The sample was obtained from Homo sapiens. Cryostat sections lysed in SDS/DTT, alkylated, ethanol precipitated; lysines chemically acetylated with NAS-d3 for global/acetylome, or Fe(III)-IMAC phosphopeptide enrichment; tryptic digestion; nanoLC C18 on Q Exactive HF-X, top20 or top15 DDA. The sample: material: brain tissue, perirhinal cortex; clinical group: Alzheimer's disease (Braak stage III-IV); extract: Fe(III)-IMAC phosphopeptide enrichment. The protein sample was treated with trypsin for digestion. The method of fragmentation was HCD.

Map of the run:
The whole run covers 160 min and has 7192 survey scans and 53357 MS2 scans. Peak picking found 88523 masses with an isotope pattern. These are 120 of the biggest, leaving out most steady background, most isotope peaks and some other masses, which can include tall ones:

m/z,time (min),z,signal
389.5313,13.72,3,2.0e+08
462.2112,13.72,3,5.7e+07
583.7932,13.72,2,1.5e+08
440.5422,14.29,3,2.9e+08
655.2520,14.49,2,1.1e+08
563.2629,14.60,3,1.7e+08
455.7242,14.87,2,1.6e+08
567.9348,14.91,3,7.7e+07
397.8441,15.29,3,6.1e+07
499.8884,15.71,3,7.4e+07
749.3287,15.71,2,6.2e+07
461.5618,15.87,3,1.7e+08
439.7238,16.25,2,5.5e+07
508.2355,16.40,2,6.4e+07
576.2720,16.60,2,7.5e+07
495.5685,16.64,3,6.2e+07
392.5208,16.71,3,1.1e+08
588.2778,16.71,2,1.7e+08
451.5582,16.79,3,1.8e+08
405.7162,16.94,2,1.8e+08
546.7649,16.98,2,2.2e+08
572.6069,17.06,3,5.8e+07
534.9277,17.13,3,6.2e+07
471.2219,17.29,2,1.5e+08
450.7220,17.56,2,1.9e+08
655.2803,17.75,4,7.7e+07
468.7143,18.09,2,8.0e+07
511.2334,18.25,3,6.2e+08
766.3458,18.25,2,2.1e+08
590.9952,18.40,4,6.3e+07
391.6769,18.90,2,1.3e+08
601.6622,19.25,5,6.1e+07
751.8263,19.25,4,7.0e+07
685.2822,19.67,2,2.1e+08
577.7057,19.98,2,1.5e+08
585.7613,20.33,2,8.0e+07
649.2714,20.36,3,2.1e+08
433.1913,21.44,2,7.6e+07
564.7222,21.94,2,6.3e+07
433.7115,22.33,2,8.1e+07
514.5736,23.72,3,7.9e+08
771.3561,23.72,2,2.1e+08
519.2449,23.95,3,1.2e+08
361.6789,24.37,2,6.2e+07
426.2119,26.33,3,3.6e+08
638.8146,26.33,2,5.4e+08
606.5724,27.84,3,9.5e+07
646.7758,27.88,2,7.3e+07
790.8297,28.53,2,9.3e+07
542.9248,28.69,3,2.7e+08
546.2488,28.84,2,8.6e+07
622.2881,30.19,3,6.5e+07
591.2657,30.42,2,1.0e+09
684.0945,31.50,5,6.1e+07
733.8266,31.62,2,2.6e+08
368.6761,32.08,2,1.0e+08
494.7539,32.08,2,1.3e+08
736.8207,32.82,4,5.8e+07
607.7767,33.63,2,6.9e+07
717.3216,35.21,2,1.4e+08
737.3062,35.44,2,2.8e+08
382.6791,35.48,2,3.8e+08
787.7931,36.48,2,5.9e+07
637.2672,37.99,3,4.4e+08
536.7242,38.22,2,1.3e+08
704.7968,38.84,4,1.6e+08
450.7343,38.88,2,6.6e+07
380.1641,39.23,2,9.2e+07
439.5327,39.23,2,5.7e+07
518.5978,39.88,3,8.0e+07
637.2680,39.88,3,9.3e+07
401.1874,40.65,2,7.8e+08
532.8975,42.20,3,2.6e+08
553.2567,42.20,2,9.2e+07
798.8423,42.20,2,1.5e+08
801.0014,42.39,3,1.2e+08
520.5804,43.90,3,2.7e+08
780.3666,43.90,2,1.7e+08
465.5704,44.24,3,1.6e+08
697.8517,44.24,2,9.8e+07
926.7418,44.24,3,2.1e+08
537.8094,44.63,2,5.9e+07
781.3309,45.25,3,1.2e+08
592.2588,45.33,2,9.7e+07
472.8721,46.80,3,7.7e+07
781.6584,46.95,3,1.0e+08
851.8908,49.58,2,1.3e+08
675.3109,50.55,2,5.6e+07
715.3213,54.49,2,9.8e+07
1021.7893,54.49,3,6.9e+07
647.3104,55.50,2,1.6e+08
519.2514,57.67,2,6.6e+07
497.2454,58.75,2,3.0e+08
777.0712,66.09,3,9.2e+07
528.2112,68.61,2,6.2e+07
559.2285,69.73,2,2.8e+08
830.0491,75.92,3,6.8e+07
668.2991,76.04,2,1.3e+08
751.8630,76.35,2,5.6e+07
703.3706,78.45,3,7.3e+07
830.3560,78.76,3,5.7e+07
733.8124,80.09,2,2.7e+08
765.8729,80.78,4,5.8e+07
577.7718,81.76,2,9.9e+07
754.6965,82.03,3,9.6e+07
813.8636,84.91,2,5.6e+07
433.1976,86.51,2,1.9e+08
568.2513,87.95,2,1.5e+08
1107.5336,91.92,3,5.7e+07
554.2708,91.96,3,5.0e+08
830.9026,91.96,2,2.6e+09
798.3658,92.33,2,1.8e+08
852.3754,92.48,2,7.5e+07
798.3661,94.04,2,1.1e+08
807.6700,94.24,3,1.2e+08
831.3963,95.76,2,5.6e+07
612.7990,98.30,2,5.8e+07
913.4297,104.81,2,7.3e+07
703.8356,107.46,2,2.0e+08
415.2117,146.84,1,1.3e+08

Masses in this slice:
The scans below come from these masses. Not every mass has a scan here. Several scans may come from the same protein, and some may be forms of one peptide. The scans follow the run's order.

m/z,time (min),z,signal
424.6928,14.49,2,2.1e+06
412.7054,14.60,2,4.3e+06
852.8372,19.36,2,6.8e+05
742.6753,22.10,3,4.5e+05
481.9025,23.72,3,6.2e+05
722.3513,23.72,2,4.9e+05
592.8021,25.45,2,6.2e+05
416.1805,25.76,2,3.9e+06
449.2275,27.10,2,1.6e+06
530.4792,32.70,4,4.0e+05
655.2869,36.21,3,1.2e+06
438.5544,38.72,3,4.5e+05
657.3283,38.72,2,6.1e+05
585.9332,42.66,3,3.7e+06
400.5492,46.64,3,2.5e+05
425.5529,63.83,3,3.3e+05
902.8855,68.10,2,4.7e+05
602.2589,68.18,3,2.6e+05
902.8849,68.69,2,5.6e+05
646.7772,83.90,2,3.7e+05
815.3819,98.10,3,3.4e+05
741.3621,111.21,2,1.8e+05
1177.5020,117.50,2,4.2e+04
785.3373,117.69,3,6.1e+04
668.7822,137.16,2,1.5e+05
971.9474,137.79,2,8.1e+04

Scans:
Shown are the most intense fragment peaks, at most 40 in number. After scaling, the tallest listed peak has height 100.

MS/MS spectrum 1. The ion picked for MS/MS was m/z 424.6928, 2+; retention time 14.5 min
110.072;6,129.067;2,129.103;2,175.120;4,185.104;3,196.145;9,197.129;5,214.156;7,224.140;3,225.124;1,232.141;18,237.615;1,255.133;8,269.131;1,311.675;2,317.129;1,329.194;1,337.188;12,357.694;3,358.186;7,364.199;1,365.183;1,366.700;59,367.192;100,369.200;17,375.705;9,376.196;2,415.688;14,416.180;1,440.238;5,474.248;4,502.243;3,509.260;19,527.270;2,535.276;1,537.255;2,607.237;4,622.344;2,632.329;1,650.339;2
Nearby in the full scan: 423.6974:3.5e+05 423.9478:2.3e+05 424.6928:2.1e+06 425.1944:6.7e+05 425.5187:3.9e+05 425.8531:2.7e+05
Labelled peaks: {"175.120": "y1", "232.141": "y2", "369.200": "y3", "440.238": "y4", "607.237": "y5", "509.260": "y5-H3PO4", "255.133": "y5-H3PO4^2+", "622.344": "y6-H3PO4", "311.675": "y6-H3PO4^2+", "224.140": "b2-H2O", "225.124": "b2-NH3", "214.156": "a2", "375.705": "parent-H3PO4^2+", "415.688": "parent-H2O^2+", "416.180": "parent-NH3^2+", "110.072": "imm(H)"}
Match: QIS[Phospho]AHGR
Estimated confidence: 0.99
Next best: none in contention
Protein: Serine/threonine-protein kinase DCLK2 (DCLK2, Q8N568)

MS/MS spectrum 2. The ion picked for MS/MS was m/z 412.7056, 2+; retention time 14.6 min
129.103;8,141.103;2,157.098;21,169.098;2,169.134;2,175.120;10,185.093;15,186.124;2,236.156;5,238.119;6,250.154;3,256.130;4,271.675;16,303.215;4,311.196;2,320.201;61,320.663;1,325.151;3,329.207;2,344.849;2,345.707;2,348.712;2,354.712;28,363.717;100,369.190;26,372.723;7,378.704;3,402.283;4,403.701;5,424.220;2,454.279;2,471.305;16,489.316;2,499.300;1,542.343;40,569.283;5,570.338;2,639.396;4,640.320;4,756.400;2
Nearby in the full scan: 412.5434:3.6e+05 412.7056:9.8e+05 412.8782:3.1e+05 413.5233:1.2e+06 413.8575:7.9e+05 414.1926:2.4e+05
Labelled peaks: {"175.120": "y1", "303.215": "y2", "402.283": "y3", "569.283": "y4", "640.320": "y5", "320.663": "y5^2+", "369.190": "y6^2+", "185.093": "b2", "256.130": "b3", "471.305": "y4-H3PO4", "236.156": "y4-H3PO4^2+", "542.343": "y5-H3PO4", "271.675": "y5-H3PO4^2+", "639.396": "y6-H3PO4", "320.201": "y6-H3PO4^2+", "238.119": "b3-H2O", "325.151": "b4-H3PO4", "424.220": "b5-H3PO4", "157.098": "a2", "363.717": "parent-H3PO4^2+", "403.701": "parent-H2O^2+", "141.103": "internal PA-CO", "169.098": "internal PA"}
Match: SPAS[Phospho]VKR
Estimated confidence: 0.99
Next best: none in contention
Protein: a variant or close relative of Serine/threonine-protein kinase DCLK2 (DCLK2, Q8N568)

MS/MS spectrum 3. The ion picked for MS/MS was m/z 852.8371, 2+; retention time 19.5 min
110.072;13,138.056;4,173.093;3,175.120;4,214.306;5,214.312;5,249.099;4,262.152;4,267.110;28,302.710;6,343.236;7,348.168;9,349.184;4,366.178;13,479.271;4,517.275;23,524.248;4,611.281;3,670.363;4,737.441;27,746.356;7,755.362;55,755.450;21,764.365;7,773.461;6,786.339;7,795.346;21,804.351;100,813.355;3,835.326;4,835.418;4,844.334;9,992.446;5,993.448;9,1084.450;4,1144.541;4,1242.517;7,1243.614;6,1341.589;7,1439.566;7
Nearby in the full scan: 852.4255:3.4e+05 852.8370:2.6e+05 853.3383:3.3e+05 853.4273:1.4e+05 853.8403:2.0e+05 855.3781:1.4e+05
Labelled peaks: {"175.120": "y1", "262.152": "y2", "349.184": "y3", "517.275": "y5", "267.110": "b2", "366.178": "b3", "524.248": "b5", "611.281": "b6", "249.099": "b2-H2O", "348.168": "b3-H2O", "110.072": "imm(H)"}
Match: HEVSASTQS[Phospho]T[Phospho]PASSR
Estimated confidence: 0.45
Next best: HEVSAST[Phospho]QST[Phospho]PASSR (prob. 0.35); HEVSAST[Phospho]QS[Phospho]TPASSR (prob. 0.15)
Protein: Spectrin beta chain, non-erythrocytic 1 (SPTBN1, Q01082)

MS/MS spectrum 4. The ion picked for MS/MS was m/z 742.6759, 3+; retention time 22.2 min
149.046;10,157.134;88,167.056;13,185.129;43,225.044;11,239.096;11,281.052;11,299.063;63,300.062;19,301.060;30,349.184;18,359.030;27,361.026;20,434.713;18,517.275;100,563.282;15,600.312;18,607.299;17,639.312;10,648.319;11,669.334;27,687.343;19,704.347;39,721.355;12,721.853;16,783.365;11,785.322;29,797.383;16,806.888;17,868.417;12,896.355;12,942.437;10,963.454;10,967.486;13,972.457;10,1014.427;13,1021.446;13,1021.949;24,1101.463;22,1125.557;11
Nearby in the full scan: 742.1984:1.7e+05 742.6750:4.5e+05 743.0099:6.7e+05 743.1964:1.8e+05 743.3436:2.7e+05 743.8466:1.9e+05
Labelled peaks: {"349.184": "y3", "517.275": "y5", "785.322": "y7", "1014.427": "y9", "1101.463": "y10", "1021.446": "y19^2+", "185.129": "b2", "868.417": "b8", "434.713": "b8^2+", "967.486": "b9", "1125.557": "b11", "563.282": "b11^2+", "721.355": "b14^2+", "600.312": "y6-H3PO4", "687.343": "y7-H3PO4", "896.355": "y8-NH3", "972.457": "y19-H3PO4^2+", "648.319": "b13-H2O^2+", "157.134": "a2", "721.853": "b14^2+ 13C", "1021.949": "y19^2+ 13C"}
Match: AISSDKHEVSASTQST[Phospho]PASSR
Estimated confidence: 0.85
Next best: none in contention
Protein: Spectrin beta chain, non-erythrocytic 1 (SPTBN1, Q01082)

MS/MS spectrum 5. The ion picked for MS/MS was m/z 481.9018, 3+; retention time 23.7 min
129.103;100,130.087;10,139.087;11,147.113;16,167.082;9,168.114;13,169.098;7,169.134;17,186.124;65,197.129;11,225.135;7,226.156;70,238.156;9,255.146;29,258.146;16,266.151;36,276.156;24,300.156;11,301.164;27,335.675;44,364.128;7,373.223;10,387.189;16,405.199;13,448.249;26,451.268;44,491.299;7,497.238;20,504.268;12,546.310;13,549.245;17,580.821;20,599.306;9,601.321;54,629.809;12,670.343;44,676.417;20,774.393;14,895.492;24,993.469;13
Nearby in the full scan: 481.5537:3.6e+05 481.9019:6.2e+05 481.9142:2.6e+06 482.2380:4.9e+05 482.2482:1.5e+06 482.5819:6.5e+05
Labelled peaks: {"147.113": "y1", "258.146": "b2", "387.189": "b3", "601.321": "b5", "301.164": "b5^2+", "129.103": "y1-H2O", "130.087": "y1-NH3", "266.151": "y4-NH3^2+", "670.343": "b6-H3PO4", "335.675": "b6-H3PO4^2+"}
Match: KEETIS[Phospho]QC[Carbamidomethyl]LKK
Estimated confidence: 0.90
Next best: none in contention
Protein: Protein phosphatase 1 regulatory subunit 42 (PPP1R42, Q7Z4L9)

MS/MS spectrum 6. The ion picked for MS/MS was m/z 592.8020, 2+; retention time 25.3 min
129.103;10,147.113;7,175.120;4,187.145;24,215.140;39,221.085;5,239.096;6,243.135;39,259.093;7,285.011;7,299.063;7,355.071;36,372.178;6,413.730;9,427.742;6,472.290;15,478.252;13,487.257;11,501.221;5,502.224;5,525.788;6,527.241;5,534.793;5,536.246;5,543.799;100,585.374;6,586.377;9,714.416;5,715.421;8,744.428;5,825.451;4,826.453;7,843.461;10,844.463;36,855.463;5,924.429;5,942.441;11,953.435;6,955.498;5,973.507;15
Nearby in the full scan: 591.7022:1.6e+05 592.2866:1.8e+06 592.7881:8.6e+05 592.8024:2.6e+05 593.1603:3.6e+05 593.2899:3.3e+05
Labelled peaks: {"147.113": "y1", "215.140": "b2", "129.103": "y1-H2O", "744.428": "y7-H3PO4", "953.435": "y8-NH3", "187.145": "a2"}
Match: TLQALS[Phospho]SEKK
Estimated confidence: 0.55
Next best: TLQALSS[Phospho]EKK (prob. 0.35)
Protein: Serine/threonine-protein kinase DCLK2 (DCLK2, Q8N568)

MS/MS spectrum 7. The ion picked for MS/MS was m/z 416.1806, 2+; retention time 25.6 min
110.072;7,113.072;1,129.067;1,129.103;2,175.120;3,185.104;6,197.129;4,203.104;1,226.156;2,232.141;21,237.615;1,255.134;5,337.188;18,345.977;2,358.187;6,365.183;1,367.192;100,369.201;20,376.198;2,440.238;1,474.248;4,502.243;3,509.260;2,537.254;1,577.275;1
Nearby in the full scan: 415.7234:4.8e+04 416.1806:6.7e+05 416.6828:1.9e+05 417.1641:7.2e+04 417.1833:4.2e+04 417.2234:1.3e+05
Relative to scan 1, the neutral mass is about 17.02 Da lighter. Recurring here: scan 1's y1, y2, y3 and y4.
Labelled peaks: {"175.120": "y1", "232.141": "y2", "369.201": "y3", "440.238": "y4", "509.260": "y5-H3PO4", "255.134": "y5-H3PO4^2+", "365.183": "b4-H3PO4", "502.243": "b5-H3PO4", "197.129": "a2", "367.192": "parent-H3PO4^2+", "110.072": "imm(H)"}
Match: [Gln->pyro-Glu]-QIS[Phospho]AHGR
Estimated confidence: 0.99
Next best: none in contention
Protein: Serine/threonine-protein kinase DCLK2 (DCLK2, Q8N568)

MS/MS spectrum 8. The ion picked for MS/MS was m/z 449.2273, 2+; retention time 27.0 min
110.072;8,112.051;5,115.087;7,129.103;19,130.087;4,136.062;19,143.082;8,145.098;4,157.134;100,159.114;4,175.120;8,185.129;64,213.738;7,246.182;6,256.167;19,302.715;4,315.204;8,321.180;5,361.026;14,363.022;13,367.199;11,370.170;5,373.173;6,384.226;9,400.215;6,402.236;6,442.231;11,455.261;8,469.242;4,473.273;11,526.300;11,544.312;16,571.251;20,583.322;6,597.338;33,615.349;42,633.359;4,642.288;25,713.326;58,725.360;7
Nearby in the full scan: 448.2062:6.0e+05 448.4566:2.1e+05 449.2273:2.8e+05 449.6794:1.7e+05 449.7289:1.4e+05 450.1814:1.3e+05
Labelled peaks: {"246.182": "y2", "571.251": "y5", "642.288": "y6", "713.326": "y7", "185.129": "b2", "256.167": "b3", "129.103": "y1-H2O", "130.087": "y1-NH3", "315.204": "y3-H3PO4", "402.236": "y4-H3PO4", "473.273": "y5-H3PO4", "544.312": "y6-H3PO4", "615.349": "y7-H3PO4", "157.134": "a2", "115.087": "internal AA-CO", "143.082": "internal AA"}
Match: ALAAASS[Phospho]VK
Estimated confidence: 0.90
Next best: ALAAAS[Phospho]SVK (prob. 0.10)
Protein: Serine/threonine-protein kinase DCLK2 (DCLK2, Q8N568)

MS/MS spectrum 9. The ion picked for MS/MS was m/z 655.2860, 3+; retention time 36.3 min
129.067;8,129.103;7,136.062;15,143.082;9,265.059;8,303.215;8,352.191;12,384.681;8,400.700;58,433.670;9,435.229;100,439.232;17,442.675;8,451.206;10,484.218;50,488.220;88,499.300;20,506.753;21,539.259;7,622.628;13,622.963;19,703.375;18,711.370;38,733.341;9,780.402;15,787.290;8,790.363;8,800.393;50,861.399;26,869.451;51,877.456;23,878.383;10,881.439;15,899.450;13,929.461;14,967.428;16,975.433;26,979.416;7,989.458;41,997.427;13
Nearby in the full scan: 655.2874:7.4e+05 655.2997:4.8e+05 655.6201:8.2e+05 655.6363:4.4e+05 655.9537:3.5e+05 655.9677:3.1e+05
Labelled peaks: {"303.215": "y2", "703.375": "y6", "352.191": "y6^2+", "967.428": "y8", "484.218": "y8^2+", "787.290": "b7", "442.675": "b8^2+", "997.427": "b9", "129.103": "y1-H2O", "869.451": "y8-H3PO4", "435.229": "y8-H3PO4^2+", "433.670": "b8-H2O^2+", "899.450": "b9-H3PO4", "979.416": "b9-H2O", "622.628": "parent-H3PO4^3+", "622.963": "parent-H3PO4^3+ 13C"}
Match: T[Phospho]SSKESSPIPS[Phospho]PTSDRK
Estimated confidence: 0.30
Next best: TS[Phospho]SKESSPIPS[Phospho]PTSDRK (prob. 0.25); TSS[Phospho]KESSPIPS[Phospho]PTSDRK (prob. 0.15); TSSKESS[Phospho]PIPS[Phospho]PTSDRK (prob. 0.15)
Protein: Spectrin beta chain, non-erythrocytic 1 (SPTBN1, Q01082)

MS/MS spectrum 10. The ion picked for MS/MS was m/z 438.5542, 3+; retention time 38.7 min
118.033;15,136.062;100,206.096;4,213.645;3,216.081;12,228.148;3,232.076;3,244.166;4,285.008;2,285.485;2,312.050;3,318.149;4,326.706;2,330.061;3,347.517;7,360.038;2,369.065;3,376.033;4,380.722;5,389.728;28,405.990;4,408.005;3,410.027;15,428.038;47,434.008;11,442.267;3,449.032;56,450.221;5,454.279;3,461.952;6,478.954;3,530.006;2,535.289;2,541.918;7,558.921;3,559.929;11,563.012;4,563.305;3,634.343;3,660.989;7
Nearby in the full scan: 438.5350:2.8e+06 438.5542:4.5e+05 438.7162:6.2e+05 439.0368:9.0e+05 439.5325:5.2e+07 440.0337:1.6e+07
Labelled peaks: {"450.221": "y4", "563.305": "y5", "634.343": "y6", "454.279": "b4-H3PO4", "535.289": "b10-H3PO4^2+"}
Match: T[Phospho]RTLQALSSEK
Estimated confidence: 0.60
Next best: TRT[Phospho]LQALSSEK (prob. 0.30)
Protein: Serine/threonine-protein kinase DCLK2 (DCLK2, Q8N568)

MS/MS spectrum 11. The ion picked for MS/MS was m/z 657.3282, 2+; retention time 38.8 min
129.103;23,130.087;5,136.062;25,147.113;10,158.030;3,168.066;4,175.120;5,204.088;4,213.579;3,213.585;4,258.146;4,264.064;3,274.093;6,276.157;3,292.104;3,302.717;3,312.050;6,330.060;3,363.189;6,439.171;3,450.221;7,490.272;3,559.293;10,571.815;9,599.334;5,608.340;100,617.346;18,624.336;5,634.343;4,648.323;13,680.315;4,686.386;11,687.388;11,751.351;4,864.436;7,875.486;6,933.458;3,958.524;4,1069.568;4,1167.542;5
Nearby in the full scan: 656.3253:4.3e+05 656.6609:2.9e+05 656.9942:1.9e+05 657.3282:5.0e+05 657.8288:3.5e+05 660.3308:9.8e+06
Labelled peaks: {"147.113": "y1", "276.157": "y2", "363.189": "y3", "450.221": "y4", "634.343": "y6", "875.486": "y8", "439.171": "b3", "680.315": "b5", "751.351": "b6", "864.436": "b7", "1167.542": "b10", "129.103": "y1-H2O", "130.087": "y1-NH3", "258.146": "y2-H2O", "958.524": "y9-H3PO4", "933.458": "b8-H2O", "1069.568": "b10-H3PO4", "608.340": "parent-H3PO4^2+", "648.323": "parent-H2O^2+"}
Match: TRT[Phospho]LQALSSEK
Estimated confidence: 0.60
Next best: T[Phospho]RTLQALSSEK (prob. 0.35)
Protein: Serine/threonine-protein kinase DCLK2 (DCLK2, Q8N568)

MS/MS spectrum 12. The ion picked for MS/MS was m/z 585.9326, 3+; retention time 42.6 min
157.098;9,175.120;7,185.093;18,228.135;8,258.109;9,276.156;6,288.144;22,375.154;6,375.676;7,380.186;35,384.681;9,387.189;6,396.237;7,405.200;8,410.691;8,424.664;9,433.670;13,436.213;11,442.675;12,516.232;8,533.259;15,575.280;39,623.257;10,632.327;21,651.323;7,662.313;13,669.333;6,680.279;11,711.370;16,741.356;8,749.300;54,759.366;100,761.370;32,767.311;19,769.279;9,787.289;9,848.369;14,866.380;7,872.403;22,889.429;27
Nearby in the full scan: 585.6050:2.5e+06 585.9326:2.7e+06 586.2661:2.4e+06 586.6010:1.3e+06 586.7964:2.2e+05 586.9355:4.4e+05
Labelled peaks: {"175.120": "y1", "575.280": "y5", "288.144": "y5^2+", "662.313": "y6", "759.366": "y7", "380.186": "y7^2+", "533.259": "b5", "787.289": "b7", "442.675": "b8^2+", "741.356": "y7-H2O", "258.109": "b3-H2O", "387.189": "b4-NH3", "516.232": "b5-NH3", "769.279": "b7-H2O", "433.670": "b8-H2O^2+", "157.098": "internal PS-CO", "185.093": "internal PS"}
Match: TSSKESS[Phospho]PIPSPTSDR
Estimated confidence: 0.55
Next best: TSSKES[Phospho]SPIPSPTSDR (prob. 0.20); TS[Phospho]SKESSPIPSPTSDR (prob. 0.05)
Protein: Spectrin beta chain, non-erythrocytic 1 (SPTBN1, Q01082)

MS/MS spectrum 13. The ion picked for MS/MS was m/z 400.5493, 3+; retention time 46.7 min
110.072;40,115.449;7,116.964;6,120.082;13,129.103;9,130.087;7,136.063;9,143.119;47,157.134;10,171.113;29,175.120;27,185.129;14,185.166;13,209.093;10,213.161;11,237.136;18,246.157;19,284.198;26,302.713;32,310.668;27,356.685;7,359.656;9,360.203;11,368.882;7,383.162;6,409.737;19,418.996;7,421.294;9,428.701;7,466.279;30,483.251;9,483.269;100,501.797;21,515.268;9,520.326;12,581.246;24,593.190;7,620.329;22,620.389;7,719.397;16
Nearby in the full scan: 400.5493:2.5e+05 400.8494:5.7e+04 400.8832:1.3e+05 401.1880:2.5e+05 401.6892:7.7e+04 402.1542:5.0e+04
Labelled peaks: {"175.120": "y1", "246.157": "y2", "581.246": "y5", "359.656": "y6^2+", "515.268": "y9^2+", "171.113": "b2", "284.198": "b3", "483.269": "y5-H3PO4", "620.329": "y6-H3PO4", "310.668": "y6-H3PO4^2+", "719.397": "y7-H3PO4", "360.203": "y7-H3PO4^2+", "409.737": "y8-H3PO4^2+", "466.279": "y9-H3PO4^2+", "501.797": "y10-H3PO4^2+", "143.119": "a2", "157.134": "internal AL-CO", "185.129": "internal AL", "185.166": "internal LV-CO", "213.161": "internal LV", "237.136": "internal VH", "110.072": "imm(H)"}
Match: VALVVHPGT[Phospho]AR
Estimated confidence: 0.99
Next best: none in contention
Protein: Syntaxin-4 (STX4, Q12846)

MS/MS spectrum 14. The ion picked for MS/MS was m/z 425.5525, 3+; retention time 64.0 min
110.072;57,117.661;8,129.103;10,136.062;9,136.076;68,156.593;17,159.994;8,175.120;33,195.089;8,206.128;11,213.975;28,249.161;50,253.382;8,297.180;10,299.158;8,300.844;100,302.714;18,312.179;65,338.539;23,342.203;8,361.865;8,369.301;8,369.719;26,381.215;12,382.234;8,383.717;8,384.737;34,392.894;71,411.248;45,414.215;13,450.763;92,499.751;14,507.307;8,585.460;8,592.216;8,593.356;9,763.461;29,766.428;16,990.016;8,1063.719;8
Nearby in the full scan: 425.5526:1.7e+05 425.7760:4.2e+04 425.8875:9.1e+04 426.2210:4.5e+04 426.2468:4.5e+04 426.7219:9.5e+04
Labelled peaks: {"175.120": "y1", "312.179": "y2", "156.593": "y2^2+", "411.248": "y3", "206.128": "y3^2+", "499.751": "y8^2+", "414.215": "b3", "507.307": "y4-NH3", "593.356": "y5-H3PO4", "297.180": "y5-H3PO4^2+", "763.461": "y7-H3PO4", "382.234": "y7-H3PO4^2+", "450.763": "y8-H3PO4^2+", "766.428": "b7-H3PO4", "383.717": "b7-H3PO4^2+", "249.161": "a2", "392.894": "parent-H3PO4^3+", "195.089": "internal HG", "110.072": "imm(H)", "136.076": "imm(Y)"}
Match: YLHGLS[Phospho]IVHR
Estimated confidence: 0.99
Next best: none in contention
Protein: Serine/threonine-protein kinase DCLK2 (DCLK2, Q8N568)

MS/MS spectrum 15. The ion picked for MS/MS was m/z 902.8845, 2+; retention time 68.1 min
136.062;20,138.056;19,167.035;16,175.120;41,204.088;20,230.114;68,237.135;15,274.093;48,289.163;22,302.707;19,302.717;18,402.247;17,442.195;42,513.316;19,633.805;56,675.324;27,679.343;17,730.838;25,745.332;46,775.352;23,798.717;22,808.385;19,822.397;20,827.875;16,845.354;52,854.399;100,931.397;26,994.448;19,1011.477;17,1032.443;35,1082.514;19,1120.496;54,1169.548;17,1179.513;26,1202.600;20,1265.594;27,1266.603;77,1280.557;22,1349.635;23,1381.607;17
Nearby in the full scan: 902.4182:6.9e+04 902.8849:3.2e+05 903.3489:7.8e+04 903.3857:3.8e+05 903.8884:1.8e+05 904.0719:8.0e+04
Labelled peaks: {"175.120": "y1", "289.163": "y2", "402.247": "y3", "1265.594": "y11", "230.114": "b2", "442.195": "b4-H3PO4"}
Match: TQET[Phospho]PSAQM[Oxidation]EGFLNR
Estimated confidence: 0.90
Next best: none in contention
Protein: Spectrin beta chain, non-erythrocytic 1 (SPTBN1, Q01082)

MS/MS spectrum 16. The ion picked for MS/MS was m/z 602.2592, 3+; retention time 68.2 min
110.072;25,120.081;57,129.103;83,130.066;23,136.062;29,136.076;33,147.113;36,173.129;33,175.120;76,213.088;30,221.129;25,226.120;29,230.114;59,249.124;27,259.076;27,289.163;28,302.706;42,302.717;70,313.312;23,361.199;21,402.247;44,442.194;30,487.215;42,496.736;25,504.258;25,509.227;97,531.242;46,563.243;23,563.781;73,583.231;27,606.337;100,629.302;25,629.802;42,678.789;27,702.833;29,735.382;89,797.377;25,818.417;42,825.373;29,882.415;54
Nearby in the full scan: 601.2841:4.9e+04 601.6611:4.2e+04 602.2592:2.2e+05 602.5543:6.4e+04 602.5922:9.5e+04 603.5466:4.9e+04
Same neutral mass as scan 15, in a different charge state and at about the same time. Shared peaks include scan 15's b2, y1, y2 and y3.
Labelled peaks: {"175.120": "y1", "289.163": "y2", "402.247": "y3", "606.337": "y5", "735.382": "y6", "882.415": "y7", "230.114": "b2", "818.417": "y7-CH4SO", "496.736": "y8-H2O^2+", "213.088": "b2-NH3", "442.194": "b4-H3PO4", "825.373": "b8-H3PO4", "120.081": "imm(F)"}
Match: TQET[Phospho]PSAQM[Oxidation]EGFLNR
Estimated confidence: 0.85
Next best: TQETPS[Phospho]AQM[Oxidation]EGFLNR (prob. 0.10)
Protein: Spectrin beta chain, non-erythrocytic 1 (SPTBN1, Q01082)

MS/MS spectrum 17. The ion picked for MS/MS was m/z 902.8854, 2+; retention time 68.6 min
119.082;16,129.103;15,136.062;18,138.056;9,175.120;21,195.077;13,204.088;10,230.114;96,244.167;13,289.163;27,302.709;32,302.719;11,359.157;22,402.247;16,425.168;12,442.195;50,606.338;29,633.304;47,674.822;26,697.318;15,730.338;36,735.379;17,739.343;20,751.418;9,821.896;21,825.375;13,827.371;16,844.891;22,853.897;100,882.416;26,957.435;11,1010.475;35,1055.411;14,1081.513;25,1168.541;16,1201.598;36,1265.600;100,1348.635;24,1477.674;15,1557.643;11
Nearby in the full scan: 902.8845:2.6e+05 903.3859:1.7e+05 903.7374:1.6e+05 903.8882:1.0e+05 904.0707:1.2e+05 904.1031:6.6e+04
Same neutral mass as scan 16, in a different charge state and at about the same time. Recurring here: that scan's b2, y1, y2, y3, y5, y6 and y7.
Labelled peaks: {"175.120": "y1", "289.163": "y2", "402.247": "y3", "606.338": "y5", "735.379": "y6", "882.416": "y7", "1010.475": "y8", "1081.513": "y9", "1168.541": "y10", "1265.600": "y11", "633.304": "y11^2+", "230.114": "b2", "359.157": "b3", "1201.598": "y11-CH4SO", "1348.635": "y12-H3PO4", "674.822": "y12-H3PO4^2+", "1477.674": "y13-H3PO4", "1557.643": "y13-H2O", "739.343": "y13-H3PO4^2+", "442.195": "b4-H3PO4", "697.318": "b7-H3PO4", "825.375": "b8-H3PO4", "853.897": "parent-H3PO4^2+"}
Match: TQET[Phospho]PSAQM[Oxidation]EGFLNR
Estimated confidence: 0.99
Next best: none in contention
Protein: Spectrin beta chain, non-erythrocytic 1 (SPTBN1, Q01082)

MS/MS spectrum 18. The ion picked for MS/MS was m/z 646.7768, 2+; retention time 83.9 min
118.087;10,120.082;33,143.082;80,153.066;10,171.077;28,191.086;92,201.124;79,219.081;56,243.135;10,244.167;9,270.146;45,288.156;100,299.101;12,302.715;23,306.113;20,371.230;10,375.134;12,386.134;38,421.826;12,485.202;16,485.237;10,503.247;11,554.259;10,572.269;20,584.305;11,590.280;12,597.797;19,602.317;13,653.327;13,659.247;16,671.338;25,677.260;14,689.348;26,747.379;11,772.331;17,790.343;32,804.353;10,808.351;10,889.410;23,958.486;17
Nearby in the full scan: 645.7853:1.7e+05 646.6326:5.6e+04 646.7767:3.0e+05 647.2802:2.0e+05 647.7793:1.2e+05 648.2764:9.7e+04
Labelled peaks: {"118.087": "y1", "299.101": "y2", "386.134": "y3", "485.202": "y4", "219.081": "b2", "306.113": "b3", "808.351": "b9", "201.124": "y2-H3PO4", "288.156": "y3-H3PO4", "375.134": "b4-H2O", "677.260": "b8-H2O", "790.343": "b9-H2O", "889.410": "b10-H2O", "191.086": "a2", "371.230": "internal GTLV"}
Match: SMSSGSGTLVST[Phospho]V
Estimated confidence: 0.98
Next best: none in contention
Protein: Isoform 4 of BAR/IMD domain-containing adapter protein 2 (BAIAP2, Q9UQB8-4) (or a close relative)

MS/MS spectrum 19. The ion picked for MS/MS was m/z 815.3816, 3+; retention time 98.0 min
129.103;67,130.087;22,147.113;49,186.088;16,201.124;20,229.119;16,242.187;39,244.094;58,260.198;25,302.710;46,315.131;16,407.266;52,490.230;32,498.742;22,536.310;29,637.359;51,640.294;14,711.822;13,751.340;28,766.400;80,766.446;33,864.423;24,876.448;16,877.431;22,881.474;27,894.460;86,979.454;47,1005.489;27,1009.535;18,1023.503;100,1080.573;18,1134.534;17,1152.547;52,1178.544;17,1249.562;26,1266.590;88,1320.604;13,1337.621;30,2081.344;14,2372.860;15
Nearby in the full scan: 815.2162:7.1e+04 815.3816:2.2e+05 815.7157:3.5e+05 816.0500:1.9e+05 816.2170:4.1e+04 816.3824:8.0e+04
Labelled peaks: {"147.113": "y1", "260.198": "y2", "407.266": "y3", "536.310": "y4", "637.359": "y5", "766.400": "y6", "894.460": "y7", "1023.503": "y8", "1152.547": "y9", "1266.590": "y10", "1337.621": "y11", "242.187": "b2", "751.340": "b6", "864.423": "b7", "979.454": "b8", "490.230": "b8^2+", "1178.544": "b10", "129.103": "y1-H2O", "130.087": "y1-NH3", "876.448": "y7-H2O", "877.431": "y7-NH3", "1005.489": "y8-H2O", "1134.534": "y9-H2O", "1249.562": "y10-NH3", "1320.604": "y11-NH3", "766.446": "b7-H3PO4", "881.474": "b8-H3PO4", "1009.535": "b9-H3PO4", "1080.573": "b10-H3PO4", "186.088": "internal AN", "201.124": "internal DL-CO", "229.119": "internal DL", "244.094": "internal DQ", "315.131": "internal DQA"}
Match: LKS[Phospho]LNDLDQANEEQETEFLK
Estimated confidence: 0.99
Next best: none in contention
Protein: Janus kinase and microtubule-interacting protein 2 (JAKMIP2, Q96AA8)

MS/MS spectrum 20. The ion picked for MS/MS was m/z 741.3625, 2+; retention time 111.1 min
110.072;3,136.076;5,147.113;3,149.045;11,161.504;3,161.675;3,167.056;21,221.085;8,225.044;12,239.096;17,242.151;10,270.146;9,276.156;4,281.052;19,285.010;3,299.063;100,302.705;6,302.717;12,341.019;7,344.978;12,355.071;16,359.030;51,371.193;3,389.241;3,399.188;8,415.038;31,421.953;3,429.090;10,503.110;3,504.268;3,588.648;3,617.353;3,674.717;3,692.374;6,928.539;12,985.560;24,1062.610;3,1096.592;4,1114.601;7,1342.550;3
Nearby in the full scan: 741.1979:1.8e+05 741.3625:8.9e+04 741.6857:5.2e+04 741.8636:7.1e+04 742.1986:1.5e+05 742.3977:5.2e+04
Labelled peaks: {"147.113": "y1", "276.156": "y2", "389.241": "y3", "504.268": "y4", "617.353": "y5", "928.539": "y8", "985.560": "y9", "1114.601": "y10", "1096.592": "y10-H2O", "270.146": "b3-H3PO4", "399.188": "b4-H3PO4", "692.374": "parent-H3PO4^2+"}
Match: S[Phospho]SLEGPTILDIEK
Estimated confidence: 0.65
Next best: SS[Phospho]LEGPTILDIEK (prob. 0.35)
Protein: Cytoplasmic FMR1-interacting protein 1 (CYFIP1, Q7L576)

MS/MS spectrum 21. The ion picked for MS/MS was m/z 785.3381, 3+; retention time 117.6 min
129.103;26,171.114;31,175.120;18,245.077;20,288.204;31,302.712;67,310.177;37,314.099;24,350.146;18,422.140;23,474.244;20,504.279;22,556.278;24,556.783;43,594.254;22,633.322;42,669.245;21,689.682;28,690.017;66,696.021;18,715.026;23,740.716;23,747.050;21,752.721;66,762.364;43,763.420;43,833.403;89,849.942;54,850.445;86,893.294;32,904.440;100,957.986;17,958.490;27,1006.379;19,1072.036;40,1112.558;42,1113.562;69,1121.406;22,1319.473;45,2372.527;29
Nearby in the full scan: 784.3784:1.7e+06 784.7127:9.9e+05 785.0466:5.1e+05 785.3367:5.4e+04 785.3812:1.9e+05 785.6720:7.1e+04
Labelled peaks: {"175.120": "y1", "288.204": "y2", "504.279": "y4", "633.322": "y5", "762.364": "y6", "833.403": "y7", "904.440": "y8", "893.294": "b8", "1006.379": "b9", "1121.406": "b10", "1319.473": "b12-H2O"}
Match: T[Phospho]PATPDDDLDESLAAEESELR
Estimated confidence: 0.75
Next best: TPAT[Phospho]PDDDLDESLAAEESELR (prob. 0.25)
Protein: Janus kinase and microtubule-interacting protein 2 (JAKMIP2, Q96AA8)

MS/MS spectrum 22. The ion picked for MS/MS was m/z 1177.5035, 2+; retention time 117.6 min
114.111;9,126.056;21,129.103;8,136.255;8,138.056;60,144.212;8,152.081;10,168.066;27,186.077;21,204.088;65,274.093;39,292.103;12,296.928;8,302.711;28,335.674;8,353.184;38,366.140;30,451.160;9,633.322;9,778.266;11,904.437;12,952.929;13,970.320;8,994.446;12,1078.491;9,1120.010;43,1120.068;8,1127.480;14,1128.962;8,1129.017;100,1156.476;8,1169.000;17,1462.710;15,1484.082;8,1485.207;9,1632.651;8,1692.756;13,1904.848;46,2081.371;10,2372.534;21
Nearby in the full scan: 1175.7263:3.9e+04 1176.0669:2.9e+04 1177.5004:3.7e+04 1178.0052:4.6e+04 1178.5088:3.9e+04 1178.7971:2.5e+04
Labelled peaks: {"633.322": "y5", "904.437": "y8", "451.160": "b4", "778.266": "b7", "994.446": "y18-NH3^2+", "1078.491": "y20-NH3^2+", "353.184": "b4-H3PO4", "1169.000": "parent-NH3^2+"}
Match: T[Phospho]PATPDDDLDESLAAEESELR
Estimated confidence: 0.50
Next best: TPAT[Phospho]PDDDLDESLAAEESELR (prob. 0.05)
Protein: Janus kinase and microtubule-interacting protein 2 (JAKMIP2, Q96AA8), if the peptide is right

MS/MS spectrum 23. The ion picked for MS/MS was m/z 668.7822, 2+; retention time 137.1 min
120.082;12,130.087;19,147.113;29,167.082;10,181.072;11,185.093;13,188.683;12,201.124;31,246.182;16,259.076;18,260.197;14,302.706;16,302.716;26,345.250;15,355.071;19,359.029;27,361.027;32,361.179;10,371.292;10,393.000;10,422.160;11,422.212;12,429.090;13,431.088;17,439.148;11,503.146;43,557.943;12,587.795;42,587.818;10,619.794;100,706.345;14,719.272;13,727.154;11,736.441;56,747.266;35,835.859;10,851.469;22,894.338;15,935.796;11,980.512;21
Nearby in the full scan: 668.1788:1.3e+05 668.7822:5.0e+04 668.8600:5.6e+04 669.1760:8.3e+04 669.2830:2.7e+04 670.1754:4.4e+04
Labelled peaks: {"147.113": "y1", "246.182": "y2", "345.250": "y3", "736.441": "y6", "851.469": "y7", "980.512": "y8", "130.087": "y1-NH3", "259.076": "b2-H3PO4", "503.146": "b4-H3PO4", "747.266": "b6-H3PO4", "894.338": "b7-H3PO4", "619.794": "parent-H3PO4^2+", "120.082": "imm(F)"}
Match: [Acetyl]-S[Phospho]M[Oxidation]EDPFFVVK
Estimated confidence: 0.99
Next best: none in contention
Protein: Syntaxin-6 (STX6, O43752)

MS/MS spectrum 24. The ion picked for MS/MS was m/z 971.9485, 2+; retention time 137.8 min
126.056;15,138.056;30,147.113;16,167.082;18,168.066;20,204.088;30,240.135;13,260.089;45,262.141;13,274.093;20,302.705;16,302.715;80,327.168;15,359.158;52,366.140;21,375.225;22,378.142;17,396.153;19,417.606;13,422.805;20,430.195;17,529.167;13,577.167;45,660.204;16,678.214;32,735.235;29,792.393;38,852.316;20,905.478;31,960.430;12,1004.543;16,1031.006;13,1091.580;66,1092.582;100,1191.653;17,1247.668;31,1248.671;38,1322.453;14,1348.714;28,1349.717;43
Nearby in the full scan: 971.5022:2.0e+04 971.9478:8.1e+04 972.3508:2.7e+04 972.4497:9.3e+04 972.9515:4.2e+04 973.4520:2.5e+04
Labelled peaks: {"147.113": "y1", "262.141": "y2", "375.225": "y3", "792.393": "y7", "905.478": "y8", "1004.543": "y9", "1091.580": "y10", "1247.668": "y12", "1348.714": "y13", "852.316": "b8", "396.153": "b4-H3PO4", "577.167": "b5-H2O", "678.214": "b6-H2O", "735.235": "b7-H2O", "1248.671": "y12 13C", "1349.717": "y13 13C"}
Match: [Gln->pyro-Glu]-QNS[Phospho]TTTGVSVIMNTALDK
Estimated confidence: 0.55
Next best: [Gln->pyro-Glu]-QNST[Phospho]TTGVSVIMNTALDK (prob. 0.40); [Gln->pyro-Glu]-QNSTT[Phospho]TGVSVIMNTALDK (prob. 0.05)
Protein: Serine/threonine-protein kinase DCLK2 (DCLK2, Q8N568)

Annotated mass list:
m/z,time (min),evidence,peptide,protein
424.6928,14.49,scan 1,QIS[Phospho]AHGR,DCLK2
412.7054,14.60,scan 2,SPAS[Phospho]VKR,a variant or close relative of DCLK2
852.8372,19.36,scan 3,HEVSASTQS[Phospho]T[Phospho]PASSR (site uncertain),SPTBN1
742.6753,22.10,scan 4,AISSDKHEVSASTQST[Phospho]PASSR,SPTBN1
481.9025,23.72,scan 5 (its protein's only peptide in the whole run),KEETIS[Phospho]QC[Carbamidomethyl]LKK,PPP1R42 (rests on one peptide)
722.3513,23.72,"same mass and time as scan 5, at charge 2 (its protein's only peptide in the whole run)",KEETIS[Phospho]QC[Carbamidomethyl]LKK,PPP1R42 (rests on one peptide)
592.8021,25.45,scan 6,TLQALS[Phospho]SEKK (site uncertain),DCLK2
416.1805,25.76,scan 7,[Gln->pyro-Glu]-QIS[Phospho]AHGR,DCLK2
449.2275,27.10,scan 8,ALAAASS[Phospho]VK (site uncertain),DCLK2
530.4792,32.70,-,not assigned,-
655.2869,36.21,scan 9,T[Phospho]SSKESSPIPS[Phospho]PTSDRK (site uncertain),SPTBN1
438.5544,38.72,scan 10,T[Phospho]RTLQALSSEK (site uncertain),DCLK2
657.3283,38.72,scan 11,TRT[Phospho]LQALSSEK (site uncertain),DCLK2
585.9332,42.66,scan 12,TSSKESS[Phospho]PIPSPTSDR (site uncertain),SPTBN1
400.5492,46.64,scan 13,VALVVHPGT[Phospho]AR,STX4
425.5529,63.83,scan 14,YLHGLS[Phospho]IVHR,DCLK2
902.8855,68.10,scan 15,TQET[Phospho]PSAQM[Oxidation]EGFLNR,SPTBN1
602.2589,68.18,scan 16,TQET[Phospho]PSAQM[Oxidation]EGFLNR (site uncertain),SPTBN1
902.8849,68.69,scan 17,TQET[Phospho]PSAQM[Oxidation]EGFLNR,SPTBN1
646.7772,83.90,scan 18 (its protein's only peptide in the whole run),SMSSGSGTLVST[Phospho]V,BAIAP2 (or a close relative) (rests on one peptide)
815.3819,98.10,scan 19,LKS[Phospho]LNDLDQANEEQETEFLK,JAKMIP2
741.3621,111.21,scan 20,S[Phospho]SLEGPTILDIEK (site uncertain),CYFIP1
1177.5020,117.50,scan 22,T[Phospho]PATPDDDLDESLAAEESELR (uncertain),"JAKMIP2, if the peptide is right"
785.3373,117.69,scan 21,T[Phospho]PATPDDDLDESLAAEESELR (site uncertain),JAKMIP2
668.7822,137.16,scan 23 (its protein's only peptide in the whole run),[Acetyl]-S[Phospho]M[Oxidation]EDPFFVVK,STX6 (rests on one peptide)
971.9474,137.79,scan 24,[Gln->pyro-Glu]-QNS[Phospho]TTTGVSVIMNTALDK (site uncertain),DCLK2

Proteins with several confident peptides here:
- Scans 1, 2, 6, 7, 8, 10, 11, 14 and 24: 7 peptides of Serine/threonine-protein kinase DCLK2 (DCLK2, Q8N568) or of its close relatives.
- Scans 3, 4, 9, 12, 15, 16 and 17: 5 peptides of Spectrin beta chain, non-erythrocytic 1 (SPTBN1, Q01082). These scans cover residues 2159-2175, 2192-2206 and 2305-2325 of its 2364 residues.
- Scans 19 and 21: 2 peptides of Janus kinase and microtubule-interacting protein 2 (JAKMIP2, Q96AA8). These scans cover residues 374-393 and 457-477 of its 810 residues. Scan 22 may belong here too.